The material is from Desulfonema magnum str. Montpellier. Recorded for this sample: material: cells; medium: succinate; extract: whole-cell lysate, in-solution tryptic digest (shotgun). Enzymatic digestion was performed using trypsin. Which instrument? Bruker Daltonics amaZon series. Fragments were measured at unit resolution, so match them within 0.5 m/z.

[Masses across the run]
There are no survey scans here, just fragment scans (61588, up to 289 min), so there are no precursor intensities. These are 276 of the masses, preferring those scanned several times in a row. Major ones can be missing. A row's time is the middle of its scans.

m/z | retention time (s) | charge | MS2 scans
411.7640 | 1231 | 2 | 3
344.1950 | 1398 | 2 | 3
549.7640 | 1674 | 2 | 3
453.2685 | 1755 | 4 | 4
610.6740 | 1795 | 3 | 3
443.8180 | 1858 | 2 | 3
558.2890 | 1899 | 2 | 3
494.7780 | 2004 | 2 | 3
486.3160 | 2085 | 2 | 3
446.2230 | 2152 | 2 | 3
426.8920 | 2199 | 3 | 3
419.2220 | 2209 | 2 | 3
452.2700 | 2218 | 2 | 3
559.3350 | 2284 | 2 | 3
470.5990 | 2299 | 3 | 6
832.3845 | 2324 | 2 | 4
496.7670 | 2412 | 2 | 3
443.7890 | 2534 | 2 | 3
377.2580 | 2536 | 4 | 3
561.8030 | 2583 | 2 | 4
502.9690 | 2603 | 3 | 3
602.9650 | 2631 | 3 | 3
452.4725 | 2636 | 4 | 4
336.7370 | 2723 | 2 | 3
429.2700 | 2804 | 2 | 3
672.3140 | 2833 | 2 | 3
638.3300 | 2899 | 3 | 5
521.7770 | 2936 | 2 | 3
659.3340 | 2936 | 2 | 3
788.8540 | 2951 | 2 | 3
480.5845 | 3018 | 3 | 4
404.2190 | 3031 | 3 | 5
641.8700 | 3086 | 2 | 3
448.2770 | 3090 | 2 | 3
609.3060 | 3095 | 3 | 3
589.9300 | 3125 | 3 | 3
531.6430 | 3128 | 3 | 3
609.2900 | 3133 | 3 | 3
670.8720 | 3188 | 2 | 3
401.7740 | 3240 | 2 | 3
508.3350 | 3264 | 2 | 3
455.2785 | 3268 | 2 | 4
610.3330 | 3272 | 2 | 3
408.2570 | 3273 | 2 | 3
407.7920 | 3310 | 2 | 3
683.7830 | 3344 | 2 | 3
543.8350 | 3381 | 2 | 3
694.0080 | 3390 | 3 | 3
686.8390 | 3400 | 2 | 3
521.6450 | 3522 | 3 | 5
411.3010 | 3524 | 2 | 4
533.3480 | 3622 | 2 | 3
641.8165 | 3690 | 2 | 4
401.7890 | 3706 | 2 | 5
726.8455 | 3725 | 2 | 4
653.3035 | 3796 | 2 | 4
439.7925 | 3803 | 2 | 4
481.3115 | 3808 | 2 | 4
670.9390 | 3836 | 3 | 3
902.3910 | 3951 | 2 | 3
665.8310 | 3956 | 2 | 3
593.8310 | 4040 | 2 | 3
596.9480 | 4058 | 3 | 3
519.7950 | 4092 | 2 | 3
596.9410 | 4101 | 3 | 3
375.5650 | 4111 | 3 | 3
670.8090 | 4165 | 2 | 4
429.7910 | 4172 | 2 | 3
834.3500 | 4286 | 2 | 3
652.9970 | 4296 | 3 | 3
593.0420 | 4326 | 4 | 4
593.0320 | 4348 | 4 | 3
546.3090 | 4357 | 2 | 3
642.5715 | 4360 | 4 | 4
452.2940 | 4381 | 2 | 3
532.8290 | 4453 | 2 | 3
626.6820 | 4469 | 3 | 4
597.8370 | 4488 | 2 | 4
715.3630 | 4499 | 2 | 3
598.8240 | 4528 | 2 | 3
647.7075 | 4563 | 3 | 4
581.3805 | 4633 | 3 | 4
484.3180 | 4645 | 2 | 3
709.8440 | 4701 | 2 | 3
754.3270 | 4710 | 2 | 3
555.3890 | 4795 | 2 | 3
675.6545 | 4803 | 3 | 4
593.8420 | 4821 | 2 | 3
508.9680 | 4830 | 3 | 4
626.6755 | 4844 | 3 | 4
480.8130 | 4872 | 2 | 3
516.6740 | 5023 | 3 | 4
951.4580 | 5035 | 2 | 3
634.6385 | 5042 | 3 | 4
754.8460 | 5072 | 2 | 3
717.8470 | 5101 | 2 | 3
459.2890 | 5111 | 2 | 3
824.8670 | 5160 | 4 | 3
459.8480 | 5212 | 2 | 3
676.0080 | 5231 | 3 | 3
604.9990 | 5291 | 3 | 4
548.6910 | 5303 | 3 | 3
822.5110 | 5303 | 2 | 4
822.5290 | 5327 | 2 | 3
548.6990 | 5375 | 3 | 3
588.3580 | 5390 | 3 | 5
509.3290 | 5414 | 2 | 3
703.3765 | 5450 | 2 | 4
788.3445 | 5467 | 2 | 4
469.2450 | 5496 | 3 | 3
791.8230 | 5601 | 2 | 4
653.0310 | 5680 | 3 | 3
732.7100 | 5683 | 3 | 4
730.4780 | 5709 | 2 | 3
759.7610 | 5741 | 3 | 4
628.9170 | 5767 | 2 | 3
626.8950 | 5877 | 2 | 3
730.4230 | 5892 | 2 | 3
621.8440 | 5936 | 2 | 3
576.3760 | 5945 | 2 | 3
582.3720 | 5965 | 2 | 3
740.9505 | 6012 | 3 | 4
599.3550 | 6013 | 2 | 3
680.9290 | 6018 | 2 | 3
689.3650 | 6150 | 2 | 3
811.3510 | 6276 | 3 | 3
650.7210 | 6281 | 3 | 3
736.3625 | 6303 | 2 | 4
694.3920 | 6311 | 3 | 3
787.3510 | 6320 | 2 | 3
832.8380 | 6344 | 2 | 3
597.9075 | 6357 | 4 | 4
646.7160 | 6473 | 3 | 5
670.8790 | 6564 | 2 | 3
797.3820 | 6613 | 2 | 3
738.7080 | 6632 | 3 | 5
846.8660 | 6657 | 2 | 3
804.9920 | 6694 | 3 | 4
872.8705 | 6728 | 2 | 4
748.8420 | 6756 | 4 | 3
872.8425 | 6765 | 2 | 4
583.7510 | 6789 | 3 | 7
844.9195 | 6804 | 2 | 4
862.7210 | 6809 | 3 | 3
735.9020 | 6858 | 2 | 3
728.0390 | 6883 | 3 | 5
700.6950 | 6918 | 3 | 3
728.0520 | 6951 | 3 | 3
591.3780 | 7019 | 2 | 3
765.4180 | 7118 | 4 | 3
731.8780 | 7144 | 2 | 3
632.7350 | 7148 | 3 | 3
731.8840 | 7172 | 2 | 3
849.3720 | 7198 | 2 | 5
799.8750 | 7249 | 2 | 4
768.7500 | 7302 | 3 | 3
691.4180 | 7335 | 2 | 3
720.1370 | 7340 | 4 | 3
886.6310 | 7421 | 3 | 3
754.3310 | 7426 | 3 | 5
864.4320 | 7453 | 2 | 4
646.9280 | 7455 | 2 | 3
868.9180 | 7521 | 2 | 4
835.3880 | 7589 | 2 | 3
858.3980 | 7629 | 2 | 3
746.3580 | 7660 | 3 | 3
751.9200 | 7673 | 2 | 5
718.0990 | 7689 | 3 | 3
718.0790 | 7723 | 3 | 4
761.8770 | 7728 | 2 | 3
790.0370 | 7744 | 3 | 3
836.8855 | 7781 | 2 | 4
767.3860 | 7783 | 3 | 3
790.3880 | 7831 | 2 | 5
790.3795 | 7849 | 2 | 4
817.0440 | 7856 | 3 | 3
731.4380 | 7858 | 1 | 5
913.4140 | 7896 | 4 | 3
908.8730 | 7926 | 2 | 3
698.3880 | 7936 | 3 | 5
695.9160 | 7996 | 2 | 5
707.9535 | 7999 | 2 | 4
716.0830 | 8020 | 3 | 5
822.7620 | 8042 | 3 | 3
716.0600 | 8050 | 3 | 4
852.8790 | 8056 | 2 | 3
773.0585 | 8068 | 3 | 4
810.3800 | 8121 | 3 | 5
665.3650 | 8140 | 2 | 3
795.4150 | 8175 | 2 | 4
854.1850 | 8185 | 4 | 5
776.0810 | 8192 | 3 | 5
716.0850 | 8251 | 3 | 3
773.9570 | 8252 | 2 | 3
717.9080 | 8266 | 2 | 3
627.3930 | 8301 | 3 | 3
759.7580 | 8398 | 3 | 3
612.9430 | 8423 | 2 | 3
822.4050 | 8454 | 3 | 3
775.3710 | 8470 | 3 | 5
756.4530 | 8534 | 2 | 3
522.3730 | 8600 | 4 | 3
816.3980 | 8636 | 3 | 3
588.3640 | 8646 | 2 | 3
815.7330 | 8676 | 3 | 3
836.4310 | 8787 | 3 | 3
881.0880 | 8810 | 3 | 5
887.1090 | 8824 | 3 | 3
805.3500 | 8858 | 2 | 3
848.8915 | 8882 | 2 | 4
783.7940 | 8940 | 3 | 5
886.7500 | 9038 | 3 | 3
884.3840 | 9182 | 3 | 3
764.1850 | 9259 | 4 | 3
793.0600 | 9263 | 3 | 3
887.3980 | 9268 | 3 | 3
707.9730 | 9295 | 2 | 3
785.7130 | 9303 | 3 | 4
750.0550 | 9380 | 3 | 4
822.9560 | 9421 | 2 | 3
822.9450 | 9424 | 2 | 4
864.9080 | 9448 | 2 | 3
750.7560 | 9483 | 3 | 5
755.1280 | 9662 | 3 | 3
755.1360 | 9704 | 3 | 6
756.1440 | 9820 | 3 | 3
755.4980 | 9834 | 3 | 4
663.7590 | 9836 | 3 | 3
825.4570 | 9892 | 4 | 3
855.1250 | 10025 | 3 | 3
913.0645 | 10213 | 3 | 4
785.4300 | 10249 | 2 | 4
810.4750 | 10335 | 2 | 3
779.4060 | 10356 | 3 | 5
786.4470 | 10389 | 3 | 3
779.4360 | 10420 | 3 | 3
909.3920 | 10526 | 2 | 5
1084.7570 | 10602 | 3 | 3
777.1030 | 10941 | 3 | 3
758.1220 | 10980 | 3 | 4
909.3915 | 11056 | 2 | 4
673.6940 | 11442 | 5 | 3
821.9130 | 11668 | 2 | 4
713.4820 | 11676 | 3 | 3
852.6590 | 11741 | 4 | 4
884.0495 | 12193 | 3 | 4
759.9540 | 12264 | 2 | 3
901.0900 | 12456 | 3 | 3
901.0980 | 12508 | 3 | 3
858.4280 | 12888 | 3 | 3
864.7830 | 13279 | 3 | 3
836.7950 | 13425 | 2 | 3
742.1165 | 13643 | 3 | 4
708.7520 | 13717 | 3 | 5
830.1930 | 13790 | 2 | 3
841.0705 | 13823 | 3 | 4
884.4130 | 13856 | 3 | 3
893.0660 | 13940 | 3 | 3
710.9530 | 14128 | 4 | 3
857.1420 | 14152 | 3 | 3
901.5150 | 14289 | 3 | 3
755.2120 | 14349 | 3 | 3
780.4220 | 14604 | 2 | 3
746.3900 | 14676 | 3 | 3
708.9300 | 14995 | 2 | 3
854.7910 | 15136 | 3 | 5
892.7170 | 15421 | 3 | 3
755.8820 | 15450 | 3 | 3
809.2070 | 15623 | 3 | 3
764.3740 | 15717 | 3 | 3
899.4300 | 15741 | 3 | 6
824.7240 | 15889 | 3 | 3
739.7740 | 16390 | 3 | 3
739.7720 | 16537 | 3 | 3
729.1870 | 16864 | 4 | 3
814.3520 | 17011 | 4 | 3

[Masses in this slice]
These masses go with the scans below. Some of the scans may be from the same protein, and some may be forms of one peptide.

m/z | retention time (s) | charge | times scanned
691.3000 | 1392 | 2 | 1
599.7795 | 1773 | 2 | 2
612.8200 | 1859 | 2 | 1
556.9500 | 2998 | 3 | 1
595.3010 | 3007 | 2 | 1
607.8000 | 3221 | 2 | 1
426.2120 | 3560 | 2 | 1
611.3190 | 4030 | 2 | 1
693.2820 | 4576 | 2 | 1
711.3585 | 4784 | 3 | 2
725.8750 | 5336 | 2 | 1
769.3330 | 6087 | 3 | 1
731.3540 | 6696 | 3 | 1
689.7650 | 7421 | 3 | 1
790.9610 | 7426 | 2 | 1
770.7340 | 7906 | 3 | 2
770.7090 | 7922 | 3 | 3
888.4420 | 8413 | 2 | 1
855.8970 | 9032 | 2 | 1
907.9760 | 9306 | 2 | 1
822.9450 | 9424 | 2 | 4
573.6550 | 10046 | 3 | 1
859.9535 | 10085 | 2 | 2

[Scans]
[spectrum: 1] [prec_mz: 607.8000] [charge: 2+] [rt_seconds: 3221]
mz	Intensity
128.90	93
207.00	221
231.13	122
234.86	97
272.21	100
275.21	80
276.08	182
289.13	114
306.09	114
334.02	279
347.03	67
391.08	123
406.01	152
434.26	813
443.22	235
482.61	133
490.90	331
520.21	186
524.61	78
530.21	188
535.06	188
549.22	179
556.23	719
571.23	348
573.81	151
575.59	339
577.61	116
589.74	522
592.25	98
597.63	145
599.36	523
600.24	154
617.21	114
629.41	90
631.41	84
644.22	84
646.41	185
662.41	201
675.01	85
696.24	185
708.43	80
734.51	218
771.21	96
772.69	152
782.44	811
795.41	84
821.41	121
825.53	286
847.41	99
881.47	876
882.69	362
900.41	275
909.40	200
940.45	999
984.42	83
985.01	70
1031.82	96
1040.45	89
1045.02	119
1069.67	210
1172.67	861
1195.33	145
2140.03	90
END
Possible identities: {"AYVFYQHMR": "99%"}
Source protein: Quinone interacting membrane bound oxidoreductase, subunit B (qmoB, A0A975BTP3)
Assignments:
ion	m/z
a2+	207.00
b2+	234.86
y2-NH3+	289.13
y2+ or a3+	306.09
b3+	334.02
y3+	443.22
y7++	490.90
y4+	571.23
b5+	644.22
y5+	734.51
y6+	881.47
b7+	909.40
b8+	1040.45

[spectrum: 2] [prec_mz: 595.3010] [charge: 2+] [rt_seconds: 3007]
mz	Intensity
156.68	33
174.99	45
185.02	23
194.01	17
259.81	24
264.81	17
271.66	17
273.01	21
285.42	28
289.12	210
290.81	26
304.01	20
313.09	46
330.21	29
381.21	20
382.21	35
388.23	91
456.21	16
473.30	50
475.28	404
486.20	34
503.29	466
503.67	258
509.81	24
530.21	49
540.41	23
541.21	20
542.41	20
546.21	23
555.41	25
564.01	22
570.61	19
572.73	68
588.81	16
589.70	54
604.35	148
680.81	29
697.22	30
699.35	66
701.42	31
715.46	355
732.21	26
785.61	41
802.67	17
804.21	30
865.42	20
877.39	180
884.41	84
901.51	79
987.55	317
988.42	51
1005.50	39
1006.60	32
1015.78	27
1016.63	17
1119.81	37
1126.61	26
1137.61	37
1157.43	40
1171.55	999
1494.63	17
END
Possible identities: {"AIQC(cam)LESVNR": "99%"}
Source protein: Quinone interacting membrane bound oxidoreductase, subunit B (qmoB, A0A975BTP3)
Assignments:
ion	m/z
y1+	174.99
b2+	185.02
y2+	289.12
b3+	313.09
y3+	388.23
b4-NH3+	456.21
b4+	473.30
y4+	475.28
y8++	503.29
y5+	604.35
b6-H2O+	697.22
y6-H2O+	699.35
b6+	715.46
y7+	877.39
b8-NH3+	884.41
b8+	901.51
a9+ or y8-H2O+	987.55
y8+	1005.50

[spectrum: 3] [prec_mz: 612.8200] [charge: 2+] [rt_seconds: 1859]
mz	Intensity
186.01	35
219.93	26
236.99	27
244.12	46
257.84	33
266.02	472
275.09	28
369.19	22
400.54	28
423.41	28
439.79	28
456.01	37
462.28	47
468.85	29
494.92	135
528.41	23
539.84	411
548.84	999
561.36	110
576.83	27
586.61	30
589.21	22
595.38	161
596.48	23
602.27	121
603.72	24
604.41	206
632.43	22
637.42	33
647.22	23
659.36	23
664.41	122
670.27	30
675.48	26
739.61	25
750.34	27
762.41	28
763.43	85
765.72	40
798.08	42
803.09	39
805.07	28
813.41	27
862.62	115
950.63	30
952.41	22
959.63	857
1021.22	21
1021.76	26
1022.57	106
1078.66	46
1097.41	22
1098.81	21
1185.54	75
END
Possible identities: {"AGHPVVNQFAGK": "99%"}
Source protein: Rhodanese-like domain-containing protein (dnm_085180, A0A975BVK1)
Assignments:
ion	m/z
b3+	266.02
y3+	275.09
b5+	462.28
b11++	539.84
y10++	548.84
b6+	561.36
y6+	664.41
b7+	675.48
y7+	763.43
y8+	862.62
b9+	950.63
y9+	959.63

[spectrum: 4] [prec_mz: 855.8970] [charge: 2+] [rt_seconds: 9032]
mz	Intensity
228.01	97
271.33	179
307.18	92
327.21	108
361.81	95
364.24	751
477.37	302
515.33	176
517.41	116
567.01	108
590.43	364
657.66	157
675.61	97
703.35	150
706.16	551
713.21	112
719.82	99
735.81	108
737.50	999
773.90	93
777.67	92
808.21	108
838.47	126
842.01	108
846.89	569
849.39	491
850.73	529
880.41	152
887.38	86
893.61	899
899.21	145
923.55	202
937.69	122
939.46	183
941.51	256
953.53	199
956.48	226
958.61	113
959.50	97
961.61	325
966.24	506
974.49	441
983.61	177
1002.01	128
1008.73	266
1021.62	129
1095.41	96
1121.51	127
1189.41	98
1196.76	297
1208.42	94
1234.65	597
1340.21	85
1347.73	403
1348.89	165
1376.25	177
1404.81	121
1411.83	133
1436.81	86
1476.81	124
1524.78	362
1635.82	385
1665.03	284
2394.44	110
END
Possible identities: {"DALSQGMDGVFLLGC(cam)K": "99%"}
Source protein: Quinone interacting membrane bound oxidoreductase, subunit B (qmoB, A0A975BTP3)
Assignments:
ion	m/z
y2+	307.18
y3+	364.24
y4+	477.37
b5+	515.33
y5+	590.43
b7+	703.35
y6+	737.50
precursor-H2O++	846.89
y8+	893.61
b10-H2O+	956.48
b10+	974.49
y9+	1008.73
b11+	1121.51
y11+	1196.76
b12+	1234.65
b13+	1347.73
b13+ 13C	1348.89
b14+	1404.81
y13+	1411.83
y14+	1524.78

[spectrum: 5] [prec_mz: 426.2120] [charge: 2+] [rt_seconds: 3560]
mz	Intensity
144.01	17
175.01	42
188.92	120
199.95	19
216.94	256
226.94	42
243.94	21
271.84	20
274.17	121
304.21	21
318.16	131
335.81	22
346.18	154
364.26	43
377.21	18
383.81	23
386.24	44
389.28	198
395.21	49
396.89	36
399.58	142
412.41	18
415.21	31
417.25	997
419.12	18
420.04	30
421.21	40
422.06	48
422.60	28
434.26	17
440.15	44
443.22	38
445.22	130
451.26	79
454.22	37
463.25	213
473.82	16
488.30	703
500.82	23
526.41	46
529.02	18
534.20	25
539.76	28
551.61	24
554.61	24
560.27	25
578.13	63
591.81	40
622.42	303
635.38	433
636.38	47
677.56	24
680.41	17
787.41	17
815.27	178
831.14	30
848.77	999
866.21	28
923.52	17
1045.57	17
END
Possible identities: {"DTFVDVR": "98%"}
Source protein: Cadherin domain-containing protein, DUF4347 (dnm_038860, A0A975BLU0)
Assignments:
ion	m/z
y1+	175.01
b2+	216.94
y2+	274.17
y5++	318.16
b3-H2O+	346.18
b3+	364.26
y3+	389.28
precursor-H2O++	417.25
b4-H2O+	445.22
b4+	463.25
y4+	488.30
b5-H2O+	560.27
b5+	578.13
y5+	635.38
y5+ 13C	636.38

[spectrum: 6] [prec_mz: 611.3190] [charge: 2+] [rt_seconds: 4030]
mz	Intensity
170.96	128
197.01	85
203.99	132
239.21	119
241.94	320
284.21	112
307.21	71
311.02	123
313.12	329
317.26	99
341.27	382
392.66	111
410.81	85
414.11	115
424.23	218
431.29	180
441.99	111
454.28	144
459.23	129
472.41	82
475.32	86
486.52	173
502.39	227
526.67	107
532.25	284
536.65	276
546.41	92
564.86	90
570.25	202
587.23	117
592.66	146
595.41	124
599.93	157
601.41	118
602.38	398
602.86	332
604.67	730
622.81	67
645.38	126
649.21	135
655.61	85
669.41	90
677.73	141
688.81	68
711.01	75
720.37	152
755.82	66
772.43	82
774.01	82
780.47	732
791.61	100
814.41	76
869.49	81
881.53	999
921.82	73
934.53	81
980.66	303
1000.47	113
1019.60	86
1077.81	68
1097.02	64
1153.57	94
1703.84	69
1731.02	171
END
Possible identities: {"IGAVTYDANIGK": "99%"}
Source protein: Cadherin domain-containing protein, DUF4347 (dnm_038860, A0A975BLU0)
Assignments:
ion	m/z
y3+	317.26
b4+	341.27
b5-H2O+	424.23
y4+	431.29
y5+	502.39
precursor-H2O++	602.38
b7+	720.37
y7+	780.47
y8+	881.53
y9+	980.66
b10-H2O+	1000.47

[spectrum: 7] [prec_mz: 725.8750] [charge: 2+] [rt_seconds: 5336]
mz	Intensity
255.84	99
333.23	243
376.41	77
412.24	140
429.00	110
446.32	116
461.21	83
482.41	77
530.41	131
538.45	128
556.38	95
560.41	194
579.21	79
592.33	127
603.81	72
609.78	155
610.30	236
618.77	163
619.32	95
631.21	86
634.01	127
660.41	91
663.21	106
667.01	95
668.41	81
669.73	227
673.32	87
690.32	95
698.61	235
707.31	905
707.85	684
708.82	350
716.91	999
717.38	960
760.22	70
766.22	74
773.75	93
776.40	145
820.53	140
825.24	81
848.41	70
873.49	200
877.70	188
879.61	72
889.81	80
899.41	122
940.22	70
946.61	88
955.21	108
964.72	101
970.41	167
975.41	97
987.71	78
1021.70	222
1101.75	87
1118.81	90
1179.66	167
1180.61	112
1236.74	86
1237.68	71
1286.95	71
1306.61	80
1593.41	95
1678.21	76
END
Possible identities: {"ITGGTGSGIFNIGEK": "99%"}
Source protein: Cadherin domain-containing protein, DUF4347 (dnm_038860, A0A975BLU0)
Assignments:
ion	m/z
y3+	333.23
b5-H2O+	412.24
y4+	446.32
b7-H2O+	556.38
y5+	560.41
b8+	631.21
y14++	669.73
y6+	707.31
precursor-H2O++	716.91
y7+	820.53
b10-H2O+	873.49
y8+	877.70
y9-H2O+	946.61
y9+	964.72
b11-H2O+	987.71
y10+	1021.70
b12-NH3+	1101.75
b12+	1118.81
y12+	1179.66
y12+ 13C	1180.61
y13+	1236.74
y13+ 13C	1237.68
b14-H2O+	1286.95

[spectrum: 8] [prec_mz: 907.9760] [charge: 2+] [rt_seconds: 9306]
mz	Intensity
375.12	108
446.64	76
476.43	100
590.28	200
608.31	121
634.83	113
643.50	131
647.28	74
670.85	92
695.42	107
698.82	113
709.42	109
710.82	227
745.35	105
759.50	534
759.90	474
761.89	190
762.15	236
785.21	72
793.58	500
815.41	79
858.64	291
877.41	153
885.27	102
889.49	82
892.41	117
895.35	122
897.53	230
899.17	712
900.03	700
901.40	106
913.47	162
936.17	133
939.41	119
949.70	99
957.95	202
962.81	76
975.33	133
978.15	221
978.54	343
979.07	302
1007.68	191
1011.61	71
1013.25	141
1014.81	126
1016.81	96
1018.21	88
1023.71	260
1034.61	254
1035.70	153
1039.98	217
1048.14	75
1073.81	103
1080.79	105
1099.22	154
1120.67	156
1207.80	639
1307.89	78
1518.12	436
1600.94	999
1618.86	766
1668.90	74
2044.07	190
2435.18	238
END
Possible identities: {"VPTPNVSIVDFVATVEK": "99%"}
Source protein: Glyceraldehyde-3-phosphate dehydrogenase (gap, A0A975GN32)
Assignments:
ion	m/z
y4+	476.43
b6+	608.31
b7+	695.42
y14++	759.50
y7+	793.58
y16++	858.64
precursor-H2O++	899.17
y9+	1007.68
y10+	1120.67
y11+	1207.80
y14+	1518.12
y15-H2O+	1600.94
y15+	1618.86
b16+	1668.90

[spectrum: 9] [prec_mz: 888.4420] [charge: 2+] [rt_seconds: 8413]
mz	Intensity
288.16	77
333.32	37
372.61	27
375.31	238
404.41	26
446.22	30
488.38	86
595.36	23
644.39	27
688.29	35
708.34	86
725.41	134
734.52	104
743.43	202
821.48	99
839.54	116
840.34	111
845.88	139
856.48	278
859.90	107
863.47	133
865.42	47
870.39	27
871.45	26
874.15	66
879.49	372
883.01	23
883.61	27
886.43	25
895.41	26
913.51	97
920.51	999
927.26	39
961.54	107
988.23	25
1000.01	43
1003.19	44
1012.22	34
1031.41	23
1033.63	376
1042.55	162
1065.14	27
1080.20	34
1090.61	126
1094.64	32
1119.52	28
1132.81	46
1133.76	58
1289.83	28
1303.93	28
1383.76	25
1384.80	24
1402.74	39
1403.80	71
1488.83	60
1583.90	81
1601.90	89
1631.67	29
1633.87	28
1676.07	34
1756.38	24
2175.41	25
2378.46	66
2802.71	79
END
Possible identities: {"ITNDSLVIGEDMLSIR": "99%"}
Source protein: Cadherin domain-containing protein, DUF4347 (dnm_038860, A0A975BLU0)
Assignments:
ion	m/z
y2+	288.16
y3+	375.31
y4+	488.38
b6+	644.39
b7-H2O+	725.41
y6+	734.52
b7+	743.43
b8-NH3+	839.54
b8+	856.48
y7+	863.47
precursor-H2O++	879.49
b9-H2O+	895.41
b9+	913.51
y8+	920.51
y9+	1033.63
b10+	1042.55
y10+	1132.81
b13-H2O+	1383.76
b14+	1488.83
b15-H2O+	1583.90
b15+	1601.90

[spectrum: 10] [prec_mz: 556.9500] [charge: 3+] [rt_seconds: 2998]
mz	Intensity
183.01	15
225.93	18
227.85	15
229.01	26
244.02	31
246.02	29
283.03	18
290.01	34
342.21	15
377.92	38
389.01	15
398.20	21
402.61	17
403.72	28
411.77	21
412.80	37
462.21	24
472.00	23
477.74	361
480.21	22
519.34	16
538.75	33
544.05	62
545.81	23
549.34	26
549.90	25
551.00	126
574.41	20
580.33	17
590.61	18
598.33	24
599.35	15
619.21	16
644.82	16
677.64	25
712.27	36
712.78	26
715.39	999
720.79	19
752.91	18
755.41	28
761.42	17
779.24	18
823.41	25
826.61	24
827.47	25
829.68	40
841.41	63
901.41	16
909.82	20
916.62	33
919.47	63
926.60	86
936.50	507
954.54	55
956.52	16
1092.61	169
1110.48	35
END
Possible identities: {"IDKDPNASIPQEDVK": "99%"}
Source protein: Cadherin domain-containing protein, DUF4347 (dnm_038860, A0A975BLU0)
Assignments:
ion	m/z
b7++	377.92
b9++	477.74
y6+	715.39
b8-H2O+	823.41
b8+	841.41
b9-H2O+	936.50
b9+	954.54

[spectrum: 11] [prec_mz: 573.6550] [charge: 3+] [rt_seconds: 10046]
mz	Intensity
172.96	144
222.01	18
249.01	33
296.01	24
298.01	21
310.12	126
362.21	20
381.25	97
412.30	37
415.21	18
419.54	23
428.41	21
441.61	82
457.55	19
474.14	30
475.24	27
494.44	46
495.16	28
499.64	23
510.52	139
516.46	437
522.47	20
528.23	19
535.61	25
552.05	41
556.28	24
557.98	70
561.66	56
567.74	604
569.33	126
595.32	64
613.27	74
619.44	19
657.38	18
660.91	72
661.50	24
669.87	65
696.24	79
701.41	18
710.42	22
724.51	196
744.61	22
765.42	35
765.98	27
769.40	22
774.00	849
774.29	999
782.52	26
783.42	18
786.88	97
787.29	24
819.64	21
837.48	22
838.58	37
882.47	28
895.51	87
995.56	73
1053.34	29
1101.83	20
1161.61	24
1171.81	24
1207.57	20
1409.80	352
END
Possible identities: {"ATPEAVEALIETIAYK": "99%"}
Source protein: Cadherin domain-containing protein, DUF4347 (dnm_038860, A0A975BLU0)
Assignments:
ion	m/z
b2+	172.96
y2+	310.12
y3+	381.25
b9++	441.61
y4+	494.44
precursor-H2O+++	567.74
b6+	569.33
y5+	595.32
b12++	613.27
b13++	669.87
y6+	724.51
b8+	769.40
y14++	774.29
b15++	786.88
y7-H2O+	819.64
y7+	837.48
b9+	882.47
b10+	995.56
b12-H2O+	1207.57
b14+	1409.80

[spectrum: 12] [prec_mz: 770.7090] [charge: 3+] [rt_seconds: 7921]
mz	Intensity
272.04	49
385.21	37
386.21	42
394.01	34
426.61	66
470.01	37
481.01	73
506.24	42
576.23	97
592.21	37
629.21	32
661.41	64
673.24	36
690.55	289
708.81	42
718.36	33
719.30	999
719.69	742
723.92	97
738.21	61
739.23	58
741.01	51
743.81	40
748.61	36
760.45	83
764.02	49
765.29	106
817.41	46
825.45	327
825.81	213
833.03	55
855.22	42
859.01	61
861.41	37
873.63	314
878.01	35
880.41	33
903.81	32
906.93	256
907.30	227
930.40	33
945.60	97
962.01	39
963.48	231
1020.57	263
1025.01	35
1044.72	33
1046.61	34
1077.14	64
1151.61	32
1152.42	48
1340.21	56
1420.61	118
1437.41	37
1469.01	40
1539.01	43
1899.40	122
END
Possible identities: {"TGIIIYVLGNDPSDDAFDEKK": "99%"}
Source protein: Uncharacterized protein (dnm_048090, A0A975BNF4)
Assignments:
ion	m/z
b3+	272.04
b4+	385.21
y3-H2O+	386.21
y10++	576.23
b12++	629.21
b6+	661.41
y12++	690.55
y19+++	718.36
y13++	719.30
b7+	760.45
y15++	825.45
b8+	873.63
y16++	906.93
b9+	930.40
y17++	963.48
b10+	1044.72
y10+	1151.61
y13-NH3+	1420.61

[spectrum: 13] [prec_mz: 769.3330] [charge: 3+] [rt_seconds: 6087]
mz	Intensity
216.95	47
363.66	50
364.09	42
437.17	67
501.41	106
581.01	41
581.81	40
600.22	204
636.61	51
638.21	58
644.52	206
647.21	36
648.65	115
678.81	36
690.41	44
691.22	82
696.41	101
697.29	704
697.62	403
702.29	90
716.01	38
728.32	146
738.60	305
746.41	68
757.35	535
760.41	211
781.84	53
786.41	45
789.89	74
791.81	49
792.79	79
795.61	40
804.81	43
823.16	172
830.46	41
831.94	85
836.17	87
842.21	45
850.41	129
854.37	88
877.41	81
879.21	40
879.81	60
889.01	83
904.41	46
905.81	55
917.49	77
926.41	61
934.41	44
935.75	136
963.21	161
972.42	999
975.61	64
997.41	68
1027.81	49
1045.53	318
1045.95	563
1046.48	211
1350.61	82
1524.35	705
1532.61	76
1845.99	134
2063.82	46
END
Possible identities: {"SEFPALEEDQKDSTEYFDR": "99%"}
Source protein: Quinone interacting membrane bound oxidoreductase, subunit B (qmoB, A0A975BTP3)
Assignments:
ion	m/z
b2+	216.95
b3+	364.09
y3+	437.17
y9++	581.01
y4+	600.22
y10++	644.52
y16+++	648.65
y17+++	697.29
y11++	702.29
b13++	738.60
a7+	746.41
y13-NH3++	823.16
y6+	830.46
b15++	854.37
y7+	917.49
b16-H2O++	926.41
b16++	935.75
y16-H2O++	963.21
y16++	972.42
y17++	1045.95
y12+	1532.61
y15+	1845.99

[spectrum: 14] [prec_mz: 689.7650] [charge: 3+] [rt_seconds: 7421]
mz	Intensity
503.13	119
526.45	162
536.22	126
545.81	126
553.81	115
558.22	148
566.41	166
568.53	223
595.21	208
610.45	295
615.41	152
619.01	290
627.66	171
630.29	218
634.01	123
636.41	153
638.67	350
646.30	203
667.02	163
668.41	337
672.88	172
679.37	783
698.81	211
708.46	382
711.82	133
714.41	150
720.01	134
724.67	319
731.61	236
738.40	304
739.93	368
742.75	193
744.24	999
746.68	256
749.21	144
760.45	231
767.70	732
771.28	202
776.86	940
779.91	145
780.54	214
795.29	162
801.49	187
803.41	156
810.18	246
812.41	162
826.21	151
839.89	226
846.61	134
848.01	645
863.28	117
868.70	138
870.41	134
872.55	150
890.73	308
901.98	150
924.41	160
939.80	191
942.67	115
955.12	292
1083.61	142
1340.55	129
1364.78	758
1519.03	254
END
Possible identities: unidentified

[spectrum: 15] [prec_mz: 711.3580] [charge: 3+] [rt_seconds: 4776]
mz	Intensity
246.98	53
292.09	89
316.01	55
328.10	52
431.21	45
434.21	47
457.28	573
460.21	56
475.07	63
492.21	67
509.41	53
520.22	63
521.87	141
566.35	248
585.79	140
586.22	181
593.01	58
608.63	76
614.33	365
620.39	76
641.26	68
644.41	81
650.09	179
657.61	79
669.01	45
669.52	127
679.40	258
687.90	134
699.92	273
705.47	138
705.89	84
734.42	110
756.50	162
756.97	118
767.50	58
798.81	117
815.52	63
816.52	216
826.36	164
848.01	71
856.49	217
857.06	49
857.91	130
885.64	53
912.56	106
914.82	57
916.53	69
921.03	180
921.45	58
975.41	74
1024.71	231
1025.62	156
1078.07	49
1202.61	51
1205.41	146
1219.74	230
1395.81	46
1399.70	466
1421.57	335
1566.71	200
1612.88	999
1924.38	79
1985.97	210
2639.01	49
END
Possible identities: {"AGYEVTIVEKEPHIGGYAAK": "99%"}
Source protein: Quinone interacting membrane bound oxidoreductase, subunit B (qmoB, A0A975BTP3)
Assignments:
ion	m/z
b3+	292.09
y9++	457.28
y5+	509.41
b5+	520.22
y10++	521.87
y6+	566.35
y11++	586.22
y17+++	614.33
y12-H2O++	641.26
b12-H2O++ or y12++	650.09
y18+++	669.01
y7+	679.40
y19+++	687.90
y13++	699.92
precursor-H2O+++	705.47
b7+	734.42
y14++	756.50
b8-H2O+	815.52
y8+	816.52
y16++	856.49
y17++	921.03
b11-NH3+	1202.61
b11+	1219.74
b14+	1566.71
y15+	1612.88
b19+	1985.97

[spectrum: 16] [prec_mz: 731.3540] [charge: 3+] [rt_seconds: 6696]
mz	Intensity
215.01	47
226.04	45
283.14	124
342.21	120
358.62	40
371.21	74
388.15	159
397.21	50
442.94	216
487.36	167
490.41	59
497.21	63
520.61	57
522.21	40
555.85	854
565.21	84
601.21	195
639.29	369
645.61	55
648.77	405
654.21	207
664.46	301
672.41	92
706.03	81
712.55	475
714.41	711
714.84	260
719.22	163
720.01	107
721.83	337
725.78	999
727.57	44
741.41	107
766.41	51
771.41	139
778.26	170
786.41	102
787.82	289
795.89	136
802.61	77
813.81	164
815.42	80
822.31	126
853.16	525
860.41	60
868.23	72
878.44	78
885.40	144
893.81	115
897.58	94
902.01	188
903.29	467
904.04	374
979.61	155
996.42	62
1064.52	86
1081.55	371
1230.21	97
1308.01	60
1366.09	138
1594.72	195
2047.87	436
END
Possible identities: {"GSGWVDYMWPKPGEEAPSAK": "99%"}
Source protein: Double Cache 2 domain-containing protein (dnm_043390, A0A975BMP2)
Assignments:
ion	m/z
b4+	388.15
b5+	487.36
y11++	555.85
y12++	648.77
b11++	654.21
y17+++	664.46
y19+++	712.55
y13++	714.41
y8-NH3+	771.41
y14++ or b14++	795.89
y15++	853.16
b15++	860.41
b8-H2O+	878.44
y9+	885.40
y16++	903.29
b9-H2O+	1064.52
y18+	2047.87

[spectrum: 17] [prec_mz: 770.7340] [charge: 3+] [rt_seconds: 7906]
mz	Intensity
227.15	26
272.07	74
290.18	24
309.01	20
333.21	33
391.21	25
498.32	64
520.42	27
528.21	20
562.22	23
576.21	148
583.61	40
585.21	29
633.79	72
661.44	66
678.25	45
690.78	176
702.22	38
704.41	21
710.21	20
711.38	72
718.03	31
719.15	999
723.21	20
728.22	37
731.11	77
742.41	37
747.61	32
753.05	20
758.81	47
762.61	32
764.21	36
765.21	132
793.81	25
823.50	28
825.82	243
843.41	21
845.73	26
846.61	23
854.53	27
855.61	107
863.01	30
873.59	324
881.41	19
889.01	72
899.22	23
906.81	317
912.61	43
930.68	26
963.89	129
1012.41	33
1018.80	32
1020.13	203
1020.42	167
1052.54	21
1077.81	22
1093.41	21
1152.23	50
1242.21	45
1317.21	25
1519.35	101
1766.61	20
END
Same precursor as scan 12 and at about the same time. The peaks in common include that scan's b8+, b9+, y10++, y12++, y13++, y15++, y16++ and y17++.
Possible identities: {"TGIIIYVLGNDPSDDAFDEKK": "99%"}
Source protein: Uncharacterized protein (dnm_048090, A0A975BNF4)
Assignments:
ion	m/z
b3+	272.07
b5+	498.32
y10++	576.21
y11++	633.79
b6+	661.44
y12++	690.78
y13++	719.15
b7-H2O+	742.41
precursor-H2O+++	765.21
y15++	825.82
b8-H2O+	855.61
b8+	873.59
y16++	906.81
b9-H2O+	912.61
b9+	930.68
y17++	963.89
y18++	1020.13

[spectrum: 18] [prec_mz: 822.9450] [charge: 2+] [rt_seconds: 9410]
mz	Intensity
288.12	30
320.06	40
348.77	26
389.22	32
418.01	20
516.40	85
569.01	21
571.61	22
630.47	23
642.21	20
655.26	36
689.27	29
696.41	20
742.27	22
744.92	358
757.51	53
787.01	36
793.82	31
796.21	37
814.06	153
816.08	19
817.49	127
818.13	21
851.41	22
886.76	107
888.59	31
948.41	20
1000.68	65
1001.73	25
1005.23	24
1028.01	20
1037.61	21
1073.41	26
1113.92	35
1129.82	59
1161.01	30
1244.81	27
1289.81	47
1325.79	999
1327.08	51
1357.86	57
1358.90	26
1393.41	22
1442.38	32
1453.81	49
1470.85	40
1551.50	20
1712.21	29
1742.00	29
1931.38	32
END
Possible identities: {"GVYPDLNELQDLIR": "99%"}
Source protein: Indolepyruvate oxidoreductase subunit IorB (dnm_055670, A0A975BPZ4)
Assignments:
ion	m/z
a4+	389.22
y4+	516.40
y12++	744.92
y6+	757.51
precursor-H2O++	814.06
y7+	886.76
b8+	888.59
y8+	1000.68
y9+	1113.92
b10+	1129.82
b11+	1244.81
y11+	1325.79
b12+	1357.86
b12+ 13C	1358.90
b13-NH3+	1453.81

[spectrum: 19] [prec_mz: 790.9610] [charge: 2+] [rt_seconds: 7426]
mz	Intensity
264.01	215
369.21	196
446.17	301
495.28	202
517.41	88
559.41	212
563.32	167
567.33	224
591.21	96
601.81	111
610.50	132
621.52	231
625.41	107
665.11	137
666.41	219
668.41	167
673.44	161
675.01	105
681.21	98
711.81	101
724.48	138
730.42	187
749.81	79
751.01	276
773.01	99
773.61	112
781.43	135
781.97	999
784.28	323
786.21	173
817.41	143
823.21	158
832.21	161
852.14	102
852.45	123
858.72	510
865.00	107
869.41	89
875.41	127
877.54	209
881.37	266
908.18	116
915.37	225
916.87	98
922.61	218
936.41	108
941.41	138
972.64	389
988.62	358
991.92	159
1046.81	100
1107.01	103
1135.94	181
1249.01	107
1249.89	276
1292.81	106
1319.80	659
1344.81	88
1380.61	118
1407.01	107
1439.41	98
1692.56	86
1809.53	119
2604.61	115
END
Possible identities: {"LIIVAVGGQGNLLASR": "99%"}
Source protein: Indolepyruvate oxidoreductase subunit IorB (dnm_055670, A0A975BPZ4)
Assignments:
ion	m/z
y4+	446.17
y5+	559.41
y13++	621.52
b7+	666.41
y6+	673.44
y7+	730.42
precursor-H2O++	781.97
y8+	858.72
y9+	915.37
y10+	972.64
b13+	1249.01
b14+	1319.80
b15+	1407.01

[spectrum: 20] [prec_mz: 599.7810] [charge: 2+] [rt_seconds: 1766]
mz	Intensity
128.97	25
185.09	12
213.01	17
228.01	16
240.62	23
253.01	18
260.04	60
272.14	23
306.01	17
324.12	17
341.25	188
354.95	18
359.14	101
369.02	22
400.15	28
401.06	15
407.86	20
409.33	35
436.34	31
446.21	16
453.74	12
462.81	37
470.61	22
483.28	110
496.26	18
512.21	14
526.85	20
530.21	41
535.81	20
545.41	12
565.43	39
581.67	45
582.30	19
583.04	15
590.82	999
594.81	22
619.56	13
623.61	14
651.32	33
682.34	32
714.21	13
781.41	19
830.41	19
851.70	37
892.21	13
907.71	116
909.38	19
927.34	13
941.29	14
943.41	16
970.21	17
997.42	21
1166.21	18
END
Possible identities: {"EQC(cam)VWSHPR": "90%"}
Source protein: Quinone interacting membrane bound oxidoreductase, subunit B (qmoB, A0A975BTP3)
Assignments:
ion	m/z
y2+	272.14
b3-H2O+	400.15
y3+	409.33
precursor-H2O++	590.82
y5+	682.34

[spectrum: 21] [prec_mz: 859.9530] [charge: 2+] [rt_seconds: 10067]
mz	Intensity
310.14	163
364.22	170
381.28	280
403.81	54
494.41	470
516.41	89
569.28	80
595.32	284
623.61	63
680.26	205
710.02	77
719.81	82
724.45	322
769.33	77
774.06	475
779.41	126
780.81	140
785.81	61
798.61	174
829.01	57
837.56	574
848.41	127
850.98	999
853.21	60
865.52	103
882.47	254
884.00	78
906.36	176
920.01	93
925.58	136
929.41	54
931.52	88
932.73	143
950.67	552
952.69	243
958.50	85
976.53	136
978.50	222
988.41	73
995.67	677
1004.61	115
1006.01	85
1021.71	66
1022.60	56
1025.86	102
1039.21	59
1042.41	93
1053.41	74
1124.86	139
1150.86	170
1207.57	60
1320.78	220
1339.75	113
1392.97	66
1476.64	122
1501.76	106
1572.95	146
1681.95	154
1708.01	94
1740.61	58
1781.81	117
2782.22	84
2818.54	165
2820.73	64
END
Same neutral mass as scan 11, in a different charge state and at about the same time. Shared peaks include that scan's b9+, b10+, y2+, y4+, y5+, y6+, y7+ and y14++.
Possible identities: {"ATPEAVEALIETIAYK": "99%"}
Source protein: Cadherin domain-containing protein, DUF4347 (dnm_038860, A0A975BLU0)
Assignments:
ion	m/z
y2+	310.14
y3-NH3+	364.22
y3+ or b4-H2O+	381.28
y4+	494.41
b6+	569.28
y5+	595.32
b7-H2O+	680.26
y6+	724.45
b8+	769.33
y14++	774.06
y7+	837.56
precursor-H2O++	850.98
b9-NH3+	865.52
b9+	882.47
y8+	950.67
b10+	995.67
y9-NH3+	1004.61
y9+	1021.71
b11+	1124.86
y10+	1150.86
b12-H2O+	1207.57
y12+	1320.78
b15+	1572.95

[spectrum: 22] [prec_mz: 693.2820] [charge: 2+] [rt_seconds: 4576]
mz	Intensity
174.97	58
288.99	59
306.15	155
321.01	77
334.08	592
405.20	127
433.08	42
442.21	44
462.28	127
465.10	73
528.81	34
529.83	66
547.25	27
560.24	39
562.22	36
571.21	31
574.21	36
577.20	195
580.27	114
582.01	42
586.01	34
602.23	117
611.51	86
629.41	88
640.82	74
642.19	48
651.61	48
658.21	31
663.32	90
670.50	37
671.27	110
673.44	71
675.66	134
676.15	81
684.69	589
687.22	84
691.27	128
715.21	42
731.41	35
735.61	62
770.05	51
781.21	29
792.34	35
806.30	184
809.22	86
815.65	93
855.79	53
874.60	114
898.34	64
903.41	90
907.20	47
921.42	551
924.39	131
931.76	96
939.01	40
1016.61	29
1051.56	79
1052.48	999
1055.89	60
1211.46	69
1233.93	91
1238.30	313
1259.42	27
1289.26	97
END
Possible identities: {"FWMDDNDGTER": "99%"}
Source protein: Cadherin domain-containing protein, DUF4347 (dnm_038860, A0A975BLU0)
Assignments:
ion	m/z
y1+	174.97
a2+	306.15
b2+	334.08
y3+	405.20
y4+	462.28
b3+	465.10
y5-NH3+	560.24
b4-H2O+	562.22
y5+	577.20
b4+	580.27
precursor-H2O++	684.69
y6+	691.27
a6+	781.21
b6-NH3+	792.34
y7+	806.30
b6+	809.22
y8-H2O+	903.41
b7-NH3+	907.20
y8+	921.42
b7+	924.39
y9+	1052.48
b10+	1211.46
y10+	1238.30

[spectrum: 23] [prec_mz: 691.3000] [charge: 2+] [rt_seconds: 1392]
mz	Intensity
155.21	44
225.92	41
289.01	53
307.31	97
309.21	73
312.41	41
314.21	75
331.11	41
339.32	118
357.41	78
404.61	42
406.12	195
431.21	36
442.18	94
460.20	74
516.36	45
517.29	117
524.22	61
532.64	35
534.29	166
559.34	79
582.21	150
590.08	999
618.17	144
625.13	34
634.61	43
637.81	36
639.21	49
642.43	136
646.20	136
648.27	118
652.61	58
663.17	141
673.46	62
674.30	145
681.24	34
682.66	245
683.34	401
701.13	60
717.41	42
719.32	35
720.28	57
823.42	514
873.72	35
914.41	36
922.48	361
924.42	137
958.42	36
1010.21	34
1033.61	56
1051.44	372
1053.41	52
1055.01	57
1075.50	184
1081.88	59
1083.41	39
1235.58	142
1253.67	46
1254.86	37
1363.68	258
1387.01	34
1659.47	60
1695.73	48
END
Possible identities: {"SDKEVC(cam)EQVC(cam)K": "99%"}
Source protein: Double Cache 2 domain-containing protein (dnm_043390, A0A975BMP2)
Assignments:
ion	m/z
y2+	307.31
b3-NH3+	314.21
b3+	331.11
y3+	406.12
b4-H2O+	442.18
b4+	460.20
y4-H2O+	516.36
y4-NH3+ or y8-H2O++	517.29
y4+	534.29
b5+	559.34
y9++	590.08
b10++	618.17
y10++	648.27
y5+	663.17
precursor-H2O++	682.66
b6+	719.32
y6+	823.42
y7+	922.48
b8-H2O+	958.42
y8-H2O+	1033.61
y8+	1051.44
b9+	1075.50
b10+	1235.58

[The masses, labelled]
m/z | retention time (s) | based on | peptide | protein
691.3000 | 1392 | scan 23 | SDKEVC(cam)EQVC(cam)K | Double Cache 2 domain-containing protein (A0A975BMP2)
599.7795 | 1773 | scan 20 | EQC(cam)VWSHPR | qmoB
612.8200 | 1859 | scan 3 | AGHPVVNQFAGK | Rhodanese-like domain-containing protein (A0A975BVK1)
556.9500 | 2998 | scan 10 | IDKDPNASIPQEDVK | Cadherin domain-containing protein, DUF4347 (A0A975BLU0)
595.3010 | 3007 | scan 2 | AIQC(cam)LESVNR | qmoB
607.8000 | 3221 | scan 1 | AYVFYQHMR | qmoB
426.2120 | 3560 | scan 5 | DTFVDVR | Cadherin domain-containing protein, DUF4347 (A0A975BLU0)
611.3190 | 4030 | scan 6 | IGAVTYDANIGK | Cadherin domain-containing protein, DUF4347 (A0A975BLU0)
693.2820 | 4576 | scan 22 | FWMDDNDGTER | Cadherin domain-containing protein, DUF4347 (A0A975BLU0)
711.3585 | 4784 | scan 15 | AGYEVTIVEKEPHIGGYAAK | qmoB
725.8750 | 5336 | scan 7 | ITGGTGSGIFNIGEK | Cadherin domain-containing protein, DUF4347 (A0A975BLU0)
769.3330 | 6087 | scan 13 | SEFPALEEDQKDSTEYFDR | qmoB
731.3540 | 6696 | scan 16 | GSGWVDYMWPKPGEEAPSAK | Double Cache 2 domain-containing protein (A0A975BMP2)
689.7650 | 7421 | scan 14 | unknown | -
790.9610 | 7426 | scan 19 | LIIVAVGGQGNLLASR | Indolepyruvate oxidoreductase subunit IorB (A0A975BPZ4)
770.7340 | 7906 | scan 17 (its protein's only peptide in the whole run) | TGIIIYVLGNDPSDDAFDEKK | Uncharacterized protein (A0A975BNF4) (rests on one peptide)
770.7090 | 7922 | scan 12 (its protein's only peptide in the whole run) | TGIIIYVLGNDPSDDAFDEKK | Uncharacterized protein (A0A975BNF4) (rests on one peptide)
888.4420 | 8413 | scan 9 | ITNDSLVIGEDMLSIR | Cadherin domain-containing protein, DUF4347 (A0A975BLU0)
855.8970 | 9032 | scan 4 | DALSQGMDGVFLLGC(cam)K | qmoB
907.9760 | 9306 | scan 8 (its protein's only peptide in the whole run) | VPTPNVSIVDFVATVEK | gap (rests on one peptide)
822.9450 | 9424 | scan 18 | GVYPDLNELQDLIR | Indolepyruvate oxidoreductase subunit IorB (A0A975BPZ4)
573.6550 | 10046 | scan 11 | ATPEAVEALIETIAYK | Cadherin domain-containing protein, DUF4347 (A0A975BLU0)
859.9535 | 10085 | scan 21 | ATPEAVEALIETIAYK | Cadherin domain-containing protein, DUF4347 (A0A975BLU0)

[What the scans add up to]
- Scans 1, 2, 4, 13, 15 and 20: 6 peptides of Quinone interacting membrane bound oxidoreductase, subunit B (qmoB, A0A975BTP3). These scans cover residues 89-116, 169-188, 398-406, 539-548 and 691-706 of its 778 residues.
- Scans 5, 6, 7, 9, 10, 11, 21 and 22: 7 peptides of Cadherin domain-containing protein, DUF4347 (dnm_038860, A0A975BLU0). These scans cover residues 423-437, 1161-1176, 1382-1397, 4653-4663, 4781-4792, 5994-6000 and 6540-6554 of its 6794 residues.
- Scans 16 and 23: 2 peptides of Double Cache 2 domain-containing protein (dnm_043390, A0A975BMP2). These scans cover residues 24-34 and 111-130 of its 149 residues.
- Scans 18 and 19: 2 peptides of Indolepyruvate oxidoreductase subunit IorB (dnm_055670, A0A975BPZ4). These scans cover residues 6-21 and 109-122 of its 197 residues.